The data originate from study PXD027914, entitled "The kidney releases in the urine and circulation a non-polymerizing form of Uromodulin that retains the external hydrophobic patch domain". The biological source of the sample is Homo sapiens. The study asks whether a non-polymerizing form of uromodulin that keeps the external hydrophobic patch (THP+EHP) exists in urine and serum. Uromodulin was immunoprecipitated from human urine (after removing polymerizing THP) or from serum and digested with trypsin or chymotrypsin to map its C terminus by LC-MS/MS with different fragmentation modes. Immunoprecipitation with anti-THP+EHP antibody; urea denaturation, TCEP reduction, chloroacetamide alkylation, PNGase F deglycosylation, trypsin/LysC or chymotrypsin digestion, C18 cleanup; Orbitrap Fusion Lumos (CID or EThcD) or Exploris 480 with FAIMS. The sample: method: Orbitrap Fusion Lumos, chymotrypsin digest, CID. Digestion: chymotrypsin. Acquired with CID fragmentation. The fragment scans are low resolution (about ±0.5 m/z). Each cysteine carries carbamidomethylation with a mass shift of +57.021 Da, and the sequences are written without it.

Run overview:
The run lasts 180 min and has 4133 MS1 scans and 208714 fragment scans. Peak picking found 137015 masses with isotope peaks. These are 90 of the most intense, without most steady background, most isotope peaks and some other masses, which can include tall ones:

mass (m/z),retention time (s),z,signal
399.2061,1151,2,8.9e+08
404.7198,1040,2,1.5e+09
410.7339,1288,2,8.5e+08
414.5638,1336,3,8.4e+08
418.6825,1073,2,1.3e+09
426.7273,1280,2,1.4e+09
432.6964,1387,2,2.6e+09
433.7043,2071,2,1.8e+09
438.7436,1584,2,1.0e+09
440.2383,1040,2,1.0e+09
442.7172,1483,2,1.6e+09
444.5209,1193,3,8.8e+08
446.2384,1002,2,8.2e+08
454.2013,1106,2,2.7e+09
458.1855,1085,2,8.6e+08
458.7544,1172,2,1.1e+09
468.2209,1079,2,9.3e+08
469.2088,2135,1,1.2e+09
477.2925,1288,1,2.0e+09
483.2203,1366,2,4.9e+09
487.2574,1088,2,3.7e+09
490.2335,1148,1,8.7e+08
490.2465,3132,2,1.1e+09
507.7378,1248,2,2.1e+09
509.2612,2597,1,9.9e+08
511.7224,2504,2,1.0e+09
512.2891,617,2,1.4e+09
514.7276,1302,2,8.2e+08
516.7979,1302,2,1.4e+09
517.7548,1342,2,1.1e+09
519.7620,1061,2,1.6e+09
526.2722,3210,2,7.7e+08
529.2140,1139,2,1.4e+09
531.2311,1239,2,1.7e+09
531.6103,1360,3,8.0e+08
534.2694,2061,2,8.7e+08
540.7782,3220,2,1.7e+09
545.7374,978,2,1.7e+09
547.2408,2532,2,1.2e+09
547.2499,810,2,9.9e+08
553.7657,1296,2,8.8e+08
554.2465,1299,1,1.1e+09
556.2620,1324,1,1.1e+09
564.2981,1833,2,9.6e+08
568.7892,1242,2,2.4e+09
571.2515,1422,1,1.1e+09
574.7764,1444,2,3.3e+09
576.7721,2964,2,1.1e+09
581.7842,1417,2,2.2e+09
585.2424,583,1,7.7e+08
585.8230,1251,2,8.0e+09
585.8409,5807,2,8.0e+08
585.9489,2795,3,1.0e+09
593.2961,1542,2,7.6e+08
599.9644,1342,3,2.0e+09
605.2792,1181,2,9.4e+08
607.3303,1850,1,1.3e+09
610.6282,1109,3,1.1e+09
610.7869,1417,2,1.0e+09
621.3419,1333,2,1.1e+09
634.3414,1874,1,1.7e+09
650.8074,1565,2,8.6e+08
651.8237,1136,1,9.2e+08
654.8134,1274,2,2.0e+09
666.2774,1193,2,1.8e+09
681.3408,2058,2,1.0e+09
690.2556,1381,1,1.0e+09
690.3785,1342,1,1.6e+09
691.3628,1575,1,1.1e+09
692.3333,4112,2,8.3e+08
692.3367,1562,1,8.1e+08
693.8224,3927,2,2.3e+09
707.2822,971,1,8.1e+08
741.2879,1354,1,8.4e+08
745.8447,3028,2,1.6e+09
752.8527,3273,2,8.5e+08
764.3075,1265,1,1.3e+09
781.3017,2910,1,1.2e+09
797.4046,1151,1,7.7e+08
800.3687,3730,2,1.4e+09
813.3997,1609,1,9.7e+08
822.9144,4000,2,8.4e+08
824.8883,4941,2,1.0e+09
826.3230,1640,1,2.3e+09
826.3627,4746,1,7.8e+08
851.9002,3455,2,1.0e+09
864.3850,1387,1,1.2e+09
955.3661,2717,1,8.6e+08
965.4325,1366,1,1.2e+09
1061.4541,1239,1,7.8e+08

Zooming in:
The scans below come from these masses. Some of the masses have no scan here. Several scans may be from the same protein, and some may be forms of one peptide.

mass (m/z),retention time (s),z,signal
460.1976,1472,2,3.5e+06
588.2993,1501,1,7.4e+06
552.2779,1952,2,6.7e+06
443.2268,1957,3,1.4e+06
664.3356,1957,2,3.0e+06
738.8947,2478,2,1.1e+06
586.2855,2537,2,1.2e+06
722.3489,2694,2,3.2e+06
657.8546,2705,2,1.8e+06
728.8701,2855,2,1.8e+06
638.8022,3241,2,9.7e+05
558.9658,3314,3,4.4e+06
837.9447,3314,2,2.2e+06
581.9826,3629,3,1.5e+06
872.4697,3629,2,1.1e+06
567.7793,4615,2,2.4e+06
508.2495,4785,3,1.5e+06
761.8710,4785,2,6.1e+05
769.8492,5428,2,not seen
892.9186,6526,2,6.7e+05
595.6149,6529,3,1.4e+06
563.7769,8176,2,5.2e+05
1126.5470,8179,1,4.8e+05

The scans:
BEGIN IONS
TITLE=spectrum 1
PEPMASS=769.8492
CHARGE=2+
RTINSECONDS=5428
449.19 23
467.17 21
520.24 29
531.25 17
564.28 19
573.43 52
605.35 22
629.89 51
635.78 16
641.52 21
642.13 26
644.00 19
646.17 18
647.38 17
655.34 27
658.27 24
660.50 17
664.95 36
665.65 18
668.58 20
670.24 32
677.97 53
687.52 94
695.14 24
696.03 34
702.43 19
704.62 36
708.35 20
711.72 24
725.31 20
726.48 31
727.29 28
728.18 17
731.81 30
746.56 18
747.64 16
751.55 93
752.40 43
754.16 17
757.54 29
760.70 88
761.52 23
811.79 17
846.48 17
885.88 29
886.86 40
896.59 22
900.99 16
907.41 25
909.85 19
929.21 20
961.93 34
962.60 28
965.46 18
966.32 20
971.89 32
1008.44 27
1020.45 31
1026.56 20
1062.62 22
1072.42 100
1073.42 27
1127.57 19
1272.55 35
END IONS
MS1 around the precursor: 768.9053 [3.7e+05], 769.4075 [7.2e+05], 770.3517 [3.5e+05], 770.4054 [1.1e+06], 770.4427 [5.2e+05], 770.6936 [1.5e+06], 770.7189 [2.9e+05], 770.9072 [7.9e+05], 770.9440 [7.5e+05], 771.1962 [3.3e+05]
Marked peaks: 531.25 is y4; 660.50 is y5; 846.48 is y6; 1072.42 is y8; 1272.55 is y10; 467.17 is b4; 564.28 is b5; 1008.44 is b8; 573.43 is b9^2; 629.89 is b10^2; 687.52 is b11^2; 449.19 is b4-H2O; 1127.57 is b9-H2O; 760.70 is prec-H2O^2; 1073.42 is y8 isotope
Top candidate: HESIPEWEHLDF
Probability correct: 0.99
Protein: Lysosomal acid lipase/cholesteryl ester hydrolase (LIPA, P38571)

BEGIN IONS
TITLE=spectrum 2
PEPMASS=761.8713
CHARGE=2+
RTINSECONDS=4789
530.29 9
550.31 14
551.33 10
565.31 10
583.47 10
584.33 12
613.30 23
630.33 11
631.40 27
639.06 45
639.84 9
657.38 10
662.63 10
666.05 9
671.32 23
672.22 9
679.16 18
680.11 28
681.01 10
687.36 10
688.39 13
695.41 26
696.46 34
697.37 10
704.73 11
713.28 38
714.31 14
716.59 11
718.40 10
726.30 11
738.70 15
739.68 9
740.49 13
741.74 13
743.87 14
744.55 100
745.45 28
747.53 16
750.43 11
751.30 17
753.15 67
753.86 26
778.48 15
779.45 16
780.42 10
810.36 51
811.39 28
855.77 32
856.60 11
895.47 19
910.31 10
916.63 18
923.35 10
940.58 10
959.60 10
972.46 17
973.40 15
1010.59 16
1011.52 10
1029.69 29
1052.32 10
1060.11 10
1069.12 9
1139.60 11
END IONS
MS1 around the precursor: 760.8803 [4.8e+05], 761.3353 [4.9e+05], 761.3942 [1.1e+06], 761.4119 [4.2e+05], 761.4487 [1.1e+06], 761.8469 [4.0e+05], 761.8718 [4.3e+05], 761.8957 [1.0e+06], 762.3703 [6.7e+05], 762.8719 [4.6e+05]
Marked peaks: 584.33 is y4; 810.36 is y6; 923.35 is y7; 1010.59 is y8; 1139.60 is y9; 639.06 is y10^2; 696.46 is b11^2; 713.28 is y5 or b6; 753.15 is prec-H2O^2; 811.39 is y6 isotope; 1011.52 is y8 isotope
Top candidate: VFHESIPEWEHL
Probability correct: 0.99
Protein: Lysosomal acid lipase/cholesteryl ester hydrolase (LIPA, P38571)

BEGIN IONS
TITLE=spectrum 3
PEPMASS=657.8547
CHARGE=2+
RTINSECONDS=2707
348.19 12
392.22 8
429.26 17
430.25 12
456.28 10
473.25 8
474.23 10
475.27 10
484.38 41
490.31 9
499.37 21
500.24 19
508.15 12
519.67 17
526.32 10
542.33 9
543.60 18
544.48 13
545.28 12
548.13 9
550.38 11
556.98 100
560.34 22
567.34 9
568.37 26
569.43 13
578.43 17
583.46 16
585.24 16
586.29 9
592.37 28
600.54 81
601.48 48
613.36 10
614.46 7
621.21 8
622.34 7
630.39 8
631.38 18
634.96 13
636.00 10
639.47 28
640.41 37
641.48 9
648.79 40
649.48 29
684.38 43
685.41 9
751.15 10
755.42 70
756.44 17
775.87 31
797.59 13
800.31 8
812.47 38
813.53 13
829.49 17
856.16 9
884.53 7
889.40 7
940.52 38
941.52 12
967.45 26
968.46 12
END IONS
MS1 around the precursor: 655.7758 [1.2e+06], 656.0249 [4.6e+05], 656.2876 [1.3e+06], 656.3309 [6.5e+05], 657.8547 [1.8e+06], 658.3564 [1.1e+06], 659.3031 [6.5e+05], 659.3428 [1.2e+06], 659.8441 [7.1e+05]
Marked peaks: 560.34 is y6; 631.38 is y7; 600.54 is y12^2; 456.28 is b4; 585.24 is b5; 684.38 is b6; 755.42 is b7; 812.47 is b8; 940.52 is b9; 556.98 is b11^2; 542.33 is y6-H2O; 613.36 is y7-H2O; 567.34 is b5-H2O; 568.37 is b5-NH3; 648.79 is prec-H2O^2; 569.43 is b5-NH3 isotope; 685.41 is b6 isotope; 756.44 is b7 isotope; 813.53 is b8 isotope; 941.52 is b9 isotope
Top candidate: DLAREVAGKGDAL
Probability correct: 0.99
Protein: S-methylmethionine--homocysteine S-methyltransferase BHMT2 (BHMT2, Q9H2M3)

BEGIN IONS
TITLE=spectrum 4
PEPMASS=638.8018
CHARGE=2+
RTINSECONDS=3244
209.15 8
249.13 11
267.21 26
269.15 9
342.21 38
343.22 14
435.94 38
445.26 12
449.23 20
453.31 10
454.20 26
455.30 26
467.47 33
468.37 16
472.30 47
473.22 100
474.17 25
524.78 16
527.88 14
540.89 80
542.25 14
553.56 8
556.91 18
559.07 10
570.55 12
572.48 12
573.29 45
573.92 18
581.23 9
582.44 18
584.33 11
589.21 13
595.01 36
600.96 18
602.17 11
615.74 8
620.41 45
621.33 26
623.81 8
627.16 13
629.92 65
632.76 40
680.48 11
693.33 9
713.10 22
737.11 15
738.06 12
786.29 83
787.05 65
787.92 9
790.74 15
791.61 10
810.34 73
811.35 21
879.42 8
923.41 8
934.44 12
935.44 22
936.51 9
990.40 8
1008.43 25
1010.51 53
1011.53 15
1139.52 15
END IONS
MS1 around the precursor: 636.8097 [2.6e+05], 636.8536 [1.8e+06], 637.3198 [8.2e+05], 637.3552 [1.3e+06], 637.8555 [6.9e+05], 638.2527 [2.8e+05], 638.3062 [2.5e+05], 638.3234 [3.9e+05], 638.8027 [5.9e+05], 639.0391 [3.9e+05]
Relative to scan 2, the neutral mass is about 246.14 Da lighter. Recurring here: that scan's y4, y6, y7, y8 and y9. Moved by the same mass, divided by the ion's charge: scan 2's b11^2 to 573.29 (b9^2 here).
Marked peaks: 269.15 is y2; 584.33 is y4; 810.34 is y6; 923.41 is y7; 1010.51 is y8; 1139.52 is y9; 570.55 is y9^2; 267.21 is b2; 467.47 is b4; 693.33 is b6; 879.42 is b7; 1008.43 is b8; 573.29 is b9^2; 249.13 is b2-H2O; 449.23 is b4-H2O; 990.40 is b8-H2O; 629.92 is prec-H2O^2; 811.35 is y6 isotope; 1011.53 is y8 isotope
Top candidate: HESIPEWEHL
Probability correct: 0.99
Protein: Lysosomal acid lipase/cholesteryl ester hydrolase (LIPA, P38571)

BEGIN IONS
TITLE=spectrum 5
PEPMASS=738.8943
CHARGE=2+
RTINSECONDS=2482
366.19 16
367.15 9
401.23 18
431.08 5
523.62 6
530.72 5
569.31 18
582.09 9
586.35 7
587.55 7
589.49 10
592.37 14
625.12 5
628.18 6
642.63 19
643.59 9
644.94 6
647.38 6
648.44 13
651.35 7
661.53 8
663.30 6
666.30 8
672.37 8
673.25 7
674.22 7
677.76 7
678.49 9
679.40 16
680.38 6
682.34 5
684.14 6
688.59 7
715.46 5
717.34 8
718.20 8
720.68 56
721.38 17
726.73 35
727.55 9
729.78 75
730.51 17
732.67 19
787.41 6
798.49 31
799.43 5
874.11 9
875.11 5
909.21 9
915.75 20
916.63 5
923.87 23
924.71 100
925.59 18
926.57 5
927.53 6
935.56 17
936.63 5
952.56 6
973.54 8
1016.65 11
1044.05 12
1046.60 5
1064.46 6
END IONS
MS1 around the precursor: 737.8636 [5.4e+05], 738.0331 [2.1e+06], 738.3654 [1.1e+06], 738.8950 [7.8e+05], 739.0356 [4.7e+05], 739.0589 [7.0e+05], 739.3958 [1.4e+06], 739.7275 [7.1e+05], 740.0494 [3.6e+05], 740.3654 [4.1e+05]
Marked peaks: 586.35 is y5; 798.49 is y7; 935.56 is y8; 1064.46 is y9; 589.49 is y10^2; 679.40 is b6; 569.31 is y5-NH3; 1046.60 is y9-H2O; 651.35 is a6; 729.78 is prec-H2O^2; 680.38 is b6 isotope; 799.43 is y7 isotope; 936.63 is y8 isotope
Top candidate: EAVIEHPDAVRQL
Probability correct: 0.99
Protein: S-methylmethionine--homocysteine S-methyltransferase BHMT2 (BHMT2, Q9H2M3)

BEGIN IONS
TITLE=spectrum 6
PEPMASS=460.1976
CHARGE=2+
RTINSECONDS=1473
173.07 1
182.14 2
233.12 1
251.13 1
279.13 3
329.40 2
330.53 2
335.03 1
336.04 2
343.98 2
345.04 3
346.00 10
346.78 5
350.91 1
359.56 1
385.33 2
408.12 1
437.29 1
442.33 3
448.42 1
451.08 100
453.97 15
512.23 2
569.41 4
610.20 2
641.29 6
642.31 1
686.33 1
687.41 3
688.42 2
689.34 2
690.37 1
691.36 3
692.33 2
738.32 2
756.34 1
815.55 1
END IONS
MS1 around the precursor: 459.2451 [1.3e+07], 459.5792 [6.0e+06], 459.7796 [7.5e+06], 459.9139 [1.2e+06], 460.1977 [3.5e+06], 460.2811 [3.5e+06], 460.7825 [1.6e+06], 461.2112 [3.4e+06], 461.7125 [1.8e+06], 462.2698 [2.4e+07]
Marked peaks: 641.29 is y5; 279.13 is b2; 451.08 is prec-H2O^2; 642.31 is y5 isotope
Top candidate: YDEMAKY
Probability correct: 0.85
Protein: Lysosomal acid lipase/cholesteryl ester hydrolase (LIPA, P38571)

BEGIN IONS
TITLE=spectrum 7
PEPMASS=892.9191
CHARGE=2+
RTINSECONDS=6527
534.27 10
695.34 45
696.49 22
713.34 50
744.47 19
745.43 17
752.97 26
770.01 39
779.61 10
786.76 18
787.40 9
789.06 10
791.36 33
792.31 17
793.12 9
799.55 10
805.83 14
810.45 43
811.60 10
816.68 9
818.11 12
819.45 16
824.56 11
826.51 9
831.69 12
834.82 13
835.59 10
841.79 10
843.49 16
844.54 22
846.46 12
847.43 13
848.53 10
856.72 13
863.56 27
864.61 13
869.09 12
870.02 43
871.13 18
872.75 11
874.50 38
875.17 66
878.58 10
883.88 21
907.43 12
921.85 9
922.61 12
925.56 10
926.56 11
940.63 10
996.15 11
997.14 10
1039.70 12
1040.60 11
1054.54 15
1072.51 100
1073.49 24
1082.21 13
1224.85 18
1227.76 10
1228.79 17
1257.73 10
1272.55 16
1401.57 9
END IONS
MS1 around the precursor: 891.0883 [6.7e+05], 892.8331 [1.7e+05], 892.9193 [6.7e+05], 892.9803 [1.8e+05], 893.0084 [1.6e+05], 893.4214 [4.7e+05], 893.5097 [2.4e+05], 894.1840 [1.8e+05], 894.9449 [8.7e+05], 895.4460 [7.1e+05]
Against scan 1, the neutral mass is about 246.14 Da heavier. The peaks in common include that scan's y6, y8 and y10. Shifted by that mass: that scan's b4 to 713.34 (b6 here), b5 to 810.45 (b7 here).
Marked peaks: 846.46 is y6; 1072.51 is y8; 1272.55 is y10; 1401.57 is y11; 770.01 is y12^2; 843.49 is y13^2; 713.34 is b6; 810.45 is b7; 695.34 is b6-H2O; 883.88 is prec-H2O^2; 696.49 is b6-H2O isotope; 811.60 is b7 isotope; 1073.49 is y8 isotope
Top candidate: VFHESIPEWEHLDF
Probability correct: 0.99
Protein: Lysosomal acid lipase/cholesteryl ester hydrolase (LIPA, P38571)

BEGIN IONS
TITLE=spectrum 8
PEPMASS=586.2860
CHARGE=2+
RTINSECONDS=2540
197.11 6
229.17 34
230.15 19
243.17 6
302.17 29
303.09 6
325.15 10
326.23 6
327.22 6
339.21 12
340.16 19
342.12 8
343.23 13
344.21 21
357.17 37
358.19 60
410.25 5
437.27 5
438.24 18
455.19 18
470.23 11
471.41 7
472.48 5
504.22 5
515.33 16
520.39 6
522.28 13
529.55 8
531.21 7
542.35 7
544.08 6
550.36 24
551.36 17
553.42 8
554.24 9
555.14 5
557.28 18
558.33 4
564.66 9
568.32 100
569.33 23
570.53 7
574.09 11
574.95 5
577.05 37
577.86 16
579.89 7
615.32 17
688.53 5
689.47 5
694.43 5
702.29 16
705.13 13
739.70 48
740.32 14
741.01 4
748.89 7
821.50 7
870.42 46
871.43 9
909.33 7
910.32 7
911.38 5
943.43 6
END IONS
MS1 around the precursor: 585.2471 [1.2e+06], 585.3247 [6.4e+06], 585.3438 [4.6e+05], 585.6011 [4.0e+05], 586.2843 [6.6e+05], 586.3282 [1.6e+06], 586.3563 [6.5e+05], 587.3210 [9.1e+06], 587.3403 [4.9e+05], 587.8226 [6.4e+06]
Marked peaks: 302.17 is y2; 470.23 is y4; 557.28 is y5; 943.43 is y8; 229.17 is b2; 357.17 is b3; 615.32 is b5; 702.29 is b6; 870.42 is b8; 339.21 is b3-H2O; 340.16 is b3-NH3; 577.05 is prec-H2O^2; 558.33 is y5 isotope; 871.43 is b8 isotope
Top candidate: LDKEESPAPW
Probability correct: 0.99
Protein: Leukocyte immunoglobulin-like receptor subfamily B member 4 (LILRB4, Q8NHJ6)

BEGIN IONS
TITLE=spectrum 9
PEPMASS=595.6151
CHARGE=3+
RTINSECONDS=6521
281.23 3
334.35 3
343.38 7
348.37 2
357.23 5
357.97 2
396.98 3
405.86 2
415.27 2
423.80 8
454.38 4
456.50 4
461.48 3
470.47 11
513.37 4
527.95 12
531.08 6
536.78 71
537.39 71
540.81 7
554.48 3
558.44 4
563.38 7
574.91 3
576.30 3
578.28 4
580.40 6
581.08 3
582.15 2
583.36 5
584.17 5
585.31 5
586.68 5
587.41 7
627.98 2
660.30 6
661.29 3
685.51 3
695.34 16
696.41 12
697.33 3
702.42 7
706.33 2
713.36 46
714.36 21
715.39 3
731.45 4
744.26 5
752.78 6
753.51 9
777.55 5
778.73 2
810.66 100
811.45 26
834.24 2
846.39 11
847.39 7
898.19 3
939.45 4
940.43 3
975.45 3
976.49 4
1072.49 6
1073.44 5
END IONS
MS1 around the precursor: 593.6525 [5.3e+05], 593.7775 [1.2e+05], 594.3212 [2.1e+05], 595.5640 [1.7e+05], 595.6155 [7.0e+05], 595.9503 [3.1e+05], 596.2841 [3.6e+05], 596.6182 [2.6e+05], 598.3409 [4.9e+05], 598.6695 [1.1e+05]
The same neutral mass as scan 7, in a different charge state and at about the same time. Shared peaks include that scan's b6, y6 and y8.
Marked peaks: 281.23 is y2; 660.30 is y5; 846.39 is y6; 975.45 is y7; 1072.49 is y8; 536.78 is y8^2; 713.36 is b6; 405.86 is b7^2; 939.45 is b8; 470.47 is b8^2; 810.66 is b13^2; 527.95 is y8-H2O^2; 695.34 is b6-H2O; 661.29 is y5 isotope; 714.36 is b6 isotope; 847.39 is y6 isotope; 940.43 is b8 isotope; 1073.44 is y8 isotope
Top candidate: VFHESIPEWEHLDF
Probability correct: 0.99
Protein: Lysosomal acid lipase/cholesteryl ester hydrolase (LIPA, P38571)

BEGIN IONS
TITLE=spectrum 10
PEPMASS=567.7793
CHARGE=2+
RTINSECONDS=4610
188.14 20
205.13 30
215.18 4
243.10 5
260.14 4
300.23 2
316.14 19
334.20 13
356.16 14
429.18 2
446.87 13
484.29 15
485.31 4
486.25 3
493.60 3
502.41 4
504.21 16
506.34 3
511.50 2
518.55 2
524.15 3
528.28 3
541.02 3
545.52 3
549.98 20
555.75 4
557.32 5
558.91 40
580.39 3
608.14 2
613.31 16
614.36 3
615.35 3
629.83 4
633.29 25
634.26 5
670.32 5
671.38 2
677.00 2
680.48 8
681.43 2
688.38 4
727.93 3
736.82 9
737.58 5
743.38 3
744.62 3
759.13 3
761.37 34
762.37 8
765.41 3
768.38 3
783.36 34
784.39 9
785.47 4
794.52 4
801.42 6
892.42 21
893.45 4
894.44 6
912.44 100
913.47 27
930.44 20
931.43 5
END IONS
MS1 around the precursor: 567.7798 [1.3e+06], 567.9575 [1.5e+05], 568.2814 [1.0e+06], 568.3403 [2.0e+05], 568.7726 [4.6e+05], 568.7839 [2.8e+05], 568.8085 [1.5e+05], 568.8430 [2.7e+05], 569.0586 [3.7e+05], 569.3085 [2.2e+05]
Marked peaks: 205.13 is y1; 334.20 is y2; 504.21 is y4; 633.29 is y5; 761.37 is y6; 892.42 is y7; 446.87 is y7^2; 243.10 is b2; 502.41 is b4; 688.38 is b6; 801.42 is b7; 930.44 is b8; 429.18 is y3-H2O; 743.38 is y6-H2O; 356.16 is b3-H2O; 484.29 is b4-H2O; 613.31 is b5-H2O; 670.32 is b6-H2O; 783.36 is b7-H2O; 912.44 is b8-H2O; 215.18 is a2; 316.14 is y2-H2O or b5^2; 558.91 is prec-H2O^2; 634.26 is y5 isotope; 762.37 is y6 isotope; 893.45 is y7 isotope; 931.43 is b8 isotope
Top candidate: ELMKEGLEW
Probability correct: 0.99
Protein: S-methylmethionine--homocysteine S-methyltransferase BHMT2 (BHMT2, Q9H2M3)

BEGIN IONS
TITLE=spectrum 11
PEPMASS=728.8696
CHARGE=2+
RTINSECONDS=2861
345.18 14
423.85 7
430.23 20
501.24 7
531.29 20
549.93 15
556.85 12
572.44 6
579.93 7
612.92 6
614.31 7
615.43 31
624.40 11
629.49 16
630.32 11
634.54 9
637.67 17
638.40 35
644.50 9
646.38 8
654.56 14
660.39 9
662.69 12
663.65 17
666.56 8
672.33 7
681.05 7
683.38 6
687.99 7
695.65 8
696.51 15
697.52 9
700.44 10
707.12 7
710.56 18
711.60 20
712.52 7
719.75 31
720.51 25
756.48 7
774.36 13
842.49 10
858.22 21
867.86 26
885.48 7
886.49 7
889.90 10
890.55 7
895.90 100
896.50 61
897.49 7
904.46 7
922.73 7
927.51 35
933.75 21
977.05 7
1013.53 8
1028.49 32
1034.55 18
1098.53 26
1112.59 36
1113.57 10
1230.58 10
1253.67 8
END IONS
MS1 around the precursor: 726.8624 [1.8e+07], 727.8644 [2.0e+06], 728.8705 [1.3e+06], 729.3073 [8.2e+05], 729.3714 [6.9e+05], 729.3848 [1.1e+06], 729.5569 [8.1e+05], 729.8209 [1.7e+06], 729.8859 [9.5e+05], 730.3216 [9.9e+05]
Marked peaks: 345.18 is y2; 572.44 is y4; 886.49 is y7; 1230.58 is y10; 672.33 is y11^2; 756.48 is b7; 885.48 is b8; 1013.53 is b9; 1112.59 is b10; 556.85 is b10^2; 638.40 is b11^2; 683.38 is y5-H2O; 1098.53 is y9-NH3; 719.75 is prec-H2O^2; 1113.57 is b10 isotope
Top candidate: ILN(deam)KTGQEQVYY
Probability correct: 0.90
Not ruled out: ILNKTGQ(deam)EQVYY, 0.05
Protein: Lysosomal acid lipase/cholesteryl ester hydrolase (LIPA, P38571)

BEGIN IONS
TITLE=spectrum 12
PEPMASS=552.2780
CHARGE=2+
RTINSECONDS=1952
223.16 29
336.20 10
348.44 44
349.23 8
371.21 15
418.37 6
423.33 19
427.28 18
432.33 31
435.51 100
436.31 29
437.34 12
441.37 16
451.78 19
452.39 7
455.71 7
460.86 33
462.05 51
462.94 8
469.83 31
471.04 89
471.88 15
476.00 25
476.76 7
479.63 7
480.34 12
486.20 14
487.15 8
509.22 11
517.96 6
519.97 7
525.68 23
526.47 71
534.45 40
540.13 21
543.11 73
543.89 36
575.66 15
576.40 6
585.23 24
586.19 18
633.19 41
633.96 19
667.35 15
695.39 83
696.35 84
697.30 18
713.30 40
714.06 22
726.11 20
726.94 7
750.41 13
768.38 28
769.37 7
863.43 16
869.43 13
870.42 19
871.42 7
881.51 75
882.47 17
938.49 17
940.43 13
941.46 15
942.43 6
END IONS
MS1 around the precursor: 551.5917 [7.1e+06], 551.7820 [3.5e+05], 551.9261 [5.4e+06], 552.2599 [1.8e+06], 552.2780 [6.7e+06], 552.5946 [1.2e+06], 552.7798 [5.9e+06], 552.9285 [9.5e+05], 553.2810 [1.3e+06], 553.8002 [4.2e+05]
Marked peaks: 223.16 is y2; 336.20 is y3; 509.22 is b5; 667.35 is b7; 768.38 is b8; 881.51 is b9; 938.49 is b10; 469.83 is b10^2; 750.41 is b8-H2O; 863.43 is b9-H2O; 543.11 is prec-H2O^2; 769.37 is b8 isotope; 882.47 is b9 isotope
Top candidate: VGHSQGTTIGF
Probability correct: 0.90
Protein: Lysosomal acid lipase/cholesteryl ester hydrolase (LIPA, P38571) (or a close relative)

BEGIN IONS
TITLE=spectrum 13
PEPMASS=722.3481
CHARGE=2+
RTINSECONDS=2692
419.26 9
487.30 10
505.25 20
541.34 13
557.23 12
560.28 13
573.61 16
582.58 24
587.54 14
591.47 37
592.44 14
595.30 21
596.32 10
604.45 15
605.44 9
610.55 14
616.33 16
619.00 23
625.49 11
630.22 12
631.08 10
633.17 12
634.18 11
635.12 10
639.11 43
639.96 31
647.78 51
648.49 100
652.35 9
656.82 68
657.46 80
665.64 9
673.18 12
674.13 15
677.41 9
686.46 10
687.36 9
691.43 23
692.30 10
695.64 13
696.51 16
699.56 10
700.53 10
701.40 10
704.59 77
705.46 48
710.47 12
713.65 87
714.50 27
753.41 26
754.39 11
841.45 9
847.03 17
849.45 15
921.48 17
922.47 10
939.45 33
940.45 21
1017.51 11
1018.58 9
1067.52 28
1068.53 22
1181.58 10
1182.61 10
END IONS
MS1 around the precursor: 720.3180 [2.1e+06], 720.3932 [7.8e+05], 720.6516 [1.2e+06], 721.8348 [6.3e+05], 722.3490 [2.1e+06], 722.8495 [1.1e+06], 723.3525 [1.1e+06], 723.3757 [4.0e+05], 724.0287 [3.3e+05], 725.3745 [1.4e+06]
Marked peaks: 505.25 is y4; 604.45 is y5; 691.43 is y6; 849.45 is y8; 1017.51 is y10; 595.30 is b6; 652.35 is b7; 753.41 is b8; 939.45 is b10; 1067.52 is b11; 1181.58 is b12; 591.47 is b12^2; 656.82 is b13^2; 921.48 is b10-H2O; 713.65 is prec-H2O^2; 596.32 is b6 isotope; 692.30 is y6 isotope; 754.39 is b8 isotope; 922.47 is b10-H2O isotope; 940.45 is b10 isotope; 1068.53 is b11 isotope
Top candidate: TTHSPAGTSVQNML
Probability correct: 0.99
Protein: Lysosomal acid lipase/cholesteryl ester hydrolase (LIPA, P38571)

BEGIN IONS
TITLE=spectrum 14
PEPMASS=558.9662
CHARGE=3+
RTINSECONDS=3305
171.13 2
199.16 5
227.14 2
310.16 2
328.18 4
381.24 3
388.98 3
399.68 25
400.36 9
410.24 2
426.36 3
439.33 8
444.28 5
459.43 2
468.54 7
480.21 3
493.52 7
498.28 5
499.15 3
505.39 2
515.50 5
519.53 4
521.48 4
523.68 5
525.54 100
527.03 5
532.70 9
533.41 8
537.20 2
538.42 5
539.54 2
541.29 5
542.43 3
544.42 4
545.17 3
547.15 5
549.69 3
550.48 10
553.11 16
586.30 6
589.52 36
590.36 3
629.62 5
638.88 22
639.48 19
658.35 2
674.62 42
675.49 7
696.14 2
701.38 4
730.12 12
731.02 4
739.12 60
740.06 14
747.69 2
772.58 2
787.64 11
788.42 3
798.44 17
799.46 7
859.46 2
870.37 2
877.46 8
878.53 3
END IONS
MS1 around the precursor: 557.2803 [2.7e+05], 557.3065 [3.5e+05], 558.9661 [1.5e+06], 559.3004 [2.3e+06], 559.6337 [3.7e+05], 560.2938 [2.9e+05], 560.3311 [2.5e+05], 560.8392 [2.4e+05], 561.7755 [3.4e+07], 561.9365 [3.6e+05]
Relative to scan 5, this peptide measures about 198.10 Da heavier. Shared peaks include that scan's y5, y7 and y10^2. Shifted by that mass: that scan's b6 to 877.46 (b8 here).
Marked peaks: 586.30 is y5; 701.38 is y6; 798.44 is y7; 399.68 is y7^2; 532.70 is y9^2; 589.52 is y10^2; 638.88 is y11^2; 674.62 is y12^2; 739.12 is y13^2; 787.64 is y14^2; 525.54 is y14^3; 199.16 is b2; 328.18 is b3; 877.46 is b8; 730.12 is y13-H2O^2; 310.16 is b3-H2O; 480.21 is b5-H2O; 171.13 is a2; 553.11 is prec-H2O^3; 799.46 is y7 isotope; 878.53 is b8 isotope
Top candidate: TPEAVIEHPDAVRQL
Probability correct: 0.99
Protein: S-methylmethionine--homocysteine S-methyltransferase BHMT2 (BHMT2, Q9H2M3)

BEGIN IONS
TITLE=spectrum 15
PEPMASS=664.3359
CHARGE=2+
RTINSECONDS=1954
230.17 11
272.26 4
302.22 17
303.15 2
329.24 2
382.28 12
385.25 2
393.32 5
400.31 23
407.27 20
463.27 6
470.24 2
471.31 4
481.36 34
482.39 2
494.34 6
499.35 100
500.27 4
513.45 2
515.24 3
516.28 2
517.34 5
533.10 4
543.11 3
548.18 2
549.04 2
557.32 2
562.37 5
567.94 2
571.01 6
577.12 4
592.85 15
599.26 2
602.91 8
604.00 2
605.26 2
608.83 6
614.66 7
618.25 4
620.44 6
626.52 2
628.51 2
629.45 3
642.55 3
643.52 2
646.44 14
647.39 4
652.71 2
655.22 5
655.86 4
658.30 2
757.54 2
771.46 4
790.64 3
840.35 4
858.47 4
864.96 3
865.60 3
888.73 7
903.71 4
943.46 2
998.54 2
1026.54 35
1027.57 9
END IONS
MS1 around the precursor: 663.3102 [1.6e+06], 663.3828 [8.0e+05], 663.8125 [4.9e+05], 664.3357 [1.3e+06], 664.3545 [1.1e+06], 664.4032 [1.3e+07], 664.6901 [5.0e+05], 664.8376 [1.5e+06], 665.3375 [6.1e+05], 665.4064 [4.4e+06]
Compared with scan 8, this peptide measures about 156.10 Da heavier. The peaks in common include that scan's y2, y4 and y5. Shifted by that mass: scan 8's b2 to 385.25 (b3 here), b5 to 771.46 (b6 here), b6 to 858.47 (b7 here), b8 to 1026.54 (b9 here).
Marked peaks: 302.22 is y2; 470.24 is y4; 557.32 is y5; 385.25 is b3; 642.55 is b5; 771.46 is b6; 858.47 is b7; 1026.54 is b9; 840.35 is b7-H2O; 643.52 is b5 isotope; 1027.57 is b9 isotope
Top candidate: RLDKEESPAPW
Probability correct: 0.99
Protein: Leukocyte immunoglobulin-like receptor subfamily B member 4 (LILRB4, Q8NHJ6)

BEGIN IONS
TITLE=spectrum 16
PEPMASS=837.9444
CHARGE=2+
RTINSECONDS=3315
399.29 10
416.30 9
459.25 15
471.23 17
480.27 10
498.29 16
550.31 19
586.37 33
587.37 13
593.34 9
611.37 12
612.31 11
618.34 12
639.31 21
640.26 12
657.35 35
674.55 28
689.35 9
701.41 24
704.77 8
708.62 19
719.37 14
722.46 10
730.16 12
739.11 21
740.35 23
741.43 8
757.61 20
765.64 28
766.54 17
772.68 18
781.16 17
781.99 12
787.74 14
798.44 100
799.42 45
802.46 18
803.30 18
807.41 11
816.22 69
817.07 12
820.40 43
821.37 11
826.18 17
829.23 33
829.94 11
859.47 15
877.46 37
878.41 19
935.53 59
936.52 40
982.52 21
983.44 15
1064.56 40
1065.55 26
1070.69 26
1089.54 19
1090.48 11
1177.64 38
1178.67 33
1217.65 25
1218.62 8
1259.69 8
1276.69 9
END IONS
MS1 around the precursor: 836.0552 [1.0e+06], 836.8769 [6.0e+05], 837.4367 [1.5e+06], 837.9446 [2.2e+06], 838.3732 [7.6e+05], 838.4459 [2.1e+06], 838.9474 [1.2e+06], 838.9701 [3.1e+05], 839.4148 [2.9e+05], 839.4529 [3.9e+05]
Same neutral mass as scan 14, in a different charge state and at about the same time. Shared peaks include that scan's b8, y5, y6, y7, y12^2 and y13^2.
Marked peaks: 416.30 is y3; 586.37 is y5; 701.41 is y6; 798.44 is y7; 935.53 is y8; 1064.56 is y9; 1177.64 is y10; 1276.69 is y11; 674.55 is y12^2; 739.11 is y13^2; 498.29 is b5; 611.37 is b6; 740.35 is b7; 877.46 is b8; 1089.54 is b10; 480.27 is b5-H2O; 593.34 is b6-H2O; 722.46 is b7-H2O; 859.47 is b8-H2O; 399.29 is b4 or y3-NH3; 1259.69 is b12 or y11-NH3; 829.23 is prec-H2O^2; 587.37 is y5 isotope; 741.43 is b7 isotope; 799.42 is y7 isotope; 878.41 is b8 isotope; 936.52 is y8 isotope; 1065.55 is y9 isotope; 1090.48 is b10 isotope; 1178.67 is y10 isotope
Top candidate: TPEAVIEHPDAVRQL
Probability correct: 0.99
Protein: S-methylmethionine--homocysteine S-methyltransferase BHMT2 (BHMT2, Q9H2M3)

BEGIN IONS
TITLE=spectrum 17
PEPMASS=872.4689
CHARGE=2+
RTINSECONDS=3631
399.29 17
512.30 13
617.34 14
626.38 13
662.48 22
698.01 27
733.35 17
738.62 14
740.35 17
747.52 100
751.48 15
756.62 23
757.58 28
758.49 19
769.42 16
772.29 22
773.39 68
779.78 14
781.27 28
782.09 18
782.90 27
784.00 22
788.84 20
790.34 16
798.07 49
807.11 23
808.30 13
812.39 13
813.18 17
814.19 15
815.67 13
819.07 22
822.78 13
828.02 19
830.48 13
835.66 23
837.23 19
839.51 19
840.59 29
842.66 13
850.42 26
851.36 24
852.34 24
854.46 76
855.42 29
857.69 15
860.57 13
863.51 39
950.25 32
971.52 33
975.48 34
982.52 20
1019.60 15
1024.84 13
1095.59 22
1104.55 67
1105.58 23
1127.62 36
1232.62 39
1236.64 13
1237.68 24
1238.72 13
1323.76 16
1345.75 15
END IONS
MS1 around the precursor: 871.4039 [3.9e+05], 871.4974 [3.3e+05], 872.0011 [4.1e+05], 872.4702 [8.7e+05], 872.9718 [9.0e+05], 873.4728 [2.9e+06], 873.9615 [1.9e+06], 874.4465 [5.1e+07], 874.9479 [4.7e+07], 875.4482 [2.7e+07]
Marked peaks: 617.34 is y6; 773.39 is y7; 975.48 is y9; 1104.55 is y10; 1232.62 is y11; 1345.75 is y12; 399.29 is b4; 512.30 is b5; 769.42 is b7; 971.52 is b9; 1127.62 is b10; 1323.76 is b12; 747.52 is b14^2; 798.07 is b15^2; 751.48 is b7-H2O; 839.51 is b8-NH3; 863.51 is prec-H2O^2; 1105.58 is y10 isotope
Top candidate: AVEVLKESDRPVAVTM
Probability correct: 0.99
Protein: S-methylmethionine--homocysteine S-methyltransferase BHMT2 (BHMT2, Q9H2M3)

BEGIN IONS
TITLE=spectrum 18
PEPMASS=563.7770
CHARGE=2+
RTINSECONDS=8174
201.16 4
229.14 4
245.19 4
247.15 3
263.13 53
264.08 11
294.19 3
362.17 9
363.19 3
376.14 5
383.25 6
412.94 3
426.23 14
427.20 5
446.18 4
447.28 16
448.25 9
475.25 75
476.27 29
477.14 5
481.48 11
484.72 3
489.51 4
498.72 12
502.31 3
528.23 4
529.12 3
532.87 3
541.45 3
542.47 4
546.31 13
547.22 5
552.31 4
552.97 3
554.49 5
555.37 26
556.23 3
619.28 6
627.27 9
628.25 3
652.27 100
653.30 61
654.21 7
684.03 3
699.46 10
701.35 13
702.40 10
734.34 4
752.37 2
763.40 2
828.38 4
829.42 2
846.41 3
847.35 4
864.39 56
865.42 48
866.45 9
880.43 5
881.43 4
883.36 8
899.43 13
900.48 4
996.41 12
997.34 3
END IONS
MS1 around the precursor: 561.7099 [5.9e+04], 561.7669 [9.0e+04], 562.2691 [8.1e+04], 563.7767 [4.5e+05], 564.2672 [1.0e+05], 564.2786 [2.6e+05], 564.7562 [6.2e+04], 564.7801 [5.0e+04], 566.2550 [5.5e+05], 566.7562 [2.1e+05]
Marked peaks: 263.13 is y2; 426.23 is y3; 652.27 is y5; 880.43 is y7; 247.15 is b2; 362.17 is b3; 475.25 is b4; 701.35 is b6; 864.39 is b7; 245.19 is y2-H2O; 229.14 is b2-H2O; 846.41 is b7-H2O; 447.28 is a4; 363.19 is b3 isotope; 427.20 is y3 isotope; 476.27 is b4 isotope
Top candidate: FVDLPEYPF
Probability correct: 0.99
Protein: S-methylmethionine--homocysteine S-methyltransferase BHMT2 (BHMT2, Q9H2M3)

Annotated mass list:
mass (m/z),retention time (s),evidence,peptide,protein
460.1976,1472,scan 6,YDEMAKY,LIPA
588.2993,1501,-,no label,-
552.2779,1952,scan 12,VGHSQGTTIGF,LIPA (or a close relative)
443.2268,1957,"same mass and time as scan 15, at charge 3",RLDKEESPAPW,LILRB4
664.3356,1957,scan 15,RLDKEESPAPW,LILRB4
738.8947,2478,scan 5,EAVIEHPDAVRQL,BHMT2
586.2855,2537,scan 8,LDKEESPAPW,LILRB4
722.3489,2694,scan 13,TTHSPAGTSVQNML,LIPA
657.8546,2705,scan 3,DLAREVAGKGDAL,BHMT2
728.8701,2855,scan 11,ILN(deam)KTGQEQVYY (site uncertain),LIPA
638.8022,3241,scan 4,HESIPEWEHL,LIPA
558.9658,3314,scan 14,TPEAVIEHPDAVRQL,BHMT2
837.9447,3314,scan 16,TPEAVIEHPDAVRQL,BHMT2
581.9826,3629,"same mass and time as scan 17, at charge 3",AVEVLKESDRPVAVTM,BHMT2
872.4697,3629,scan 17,AVEVLKESDRPVAVTM,BHMT2
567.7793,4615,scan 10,ELMKEGLEW,BHMT2
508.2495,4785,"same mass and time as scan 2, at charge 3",VFHESIPEWEHL,LIPA
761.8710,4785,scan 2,VFHESIPEWEHL,LIPA
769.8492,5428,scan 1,HESIPEWEHLDF,LIPA
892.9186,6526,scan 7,VFHESIPEWEHLDF,LIPA
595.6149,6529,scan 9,VFHESIPEWEHLDF,LIPA
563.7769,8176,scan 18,FVDLPEYPF,BHMT2
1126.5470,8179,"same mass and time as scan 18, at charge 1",FVDLPEYPF,BHMT2

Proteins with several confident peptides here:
- Scans 1, 2, 4, 6, 7, 9, 11, 12 and 13: 8 peptides of Lysosomal acid lipase/cholesteryl ester hydrolase (LIPA, P38571). These scans cover residues 144-150, 159-181, 281-294 and 364-377 of its 399 residues. 1 of the peptides could also come from a close relative.
- Scans 3, 5, 10, 14, 16, 17 and 18: 6 peptides of S-methylmethionine--homocysteine S-methyltransferase BHMT2 (BHMT2, Q9H2M3). These scans cover residues 45-59, 96-108, 161-176, 220-228 and 252-260 of its 363 residues.
- Scans 8 and 15: 2 peptides of Leukocyte immunoglobulin-like receptor subfamily B member 4 (LILRB4, Q8NHJ6). These scans cover residues 59-69 of its 448 residues.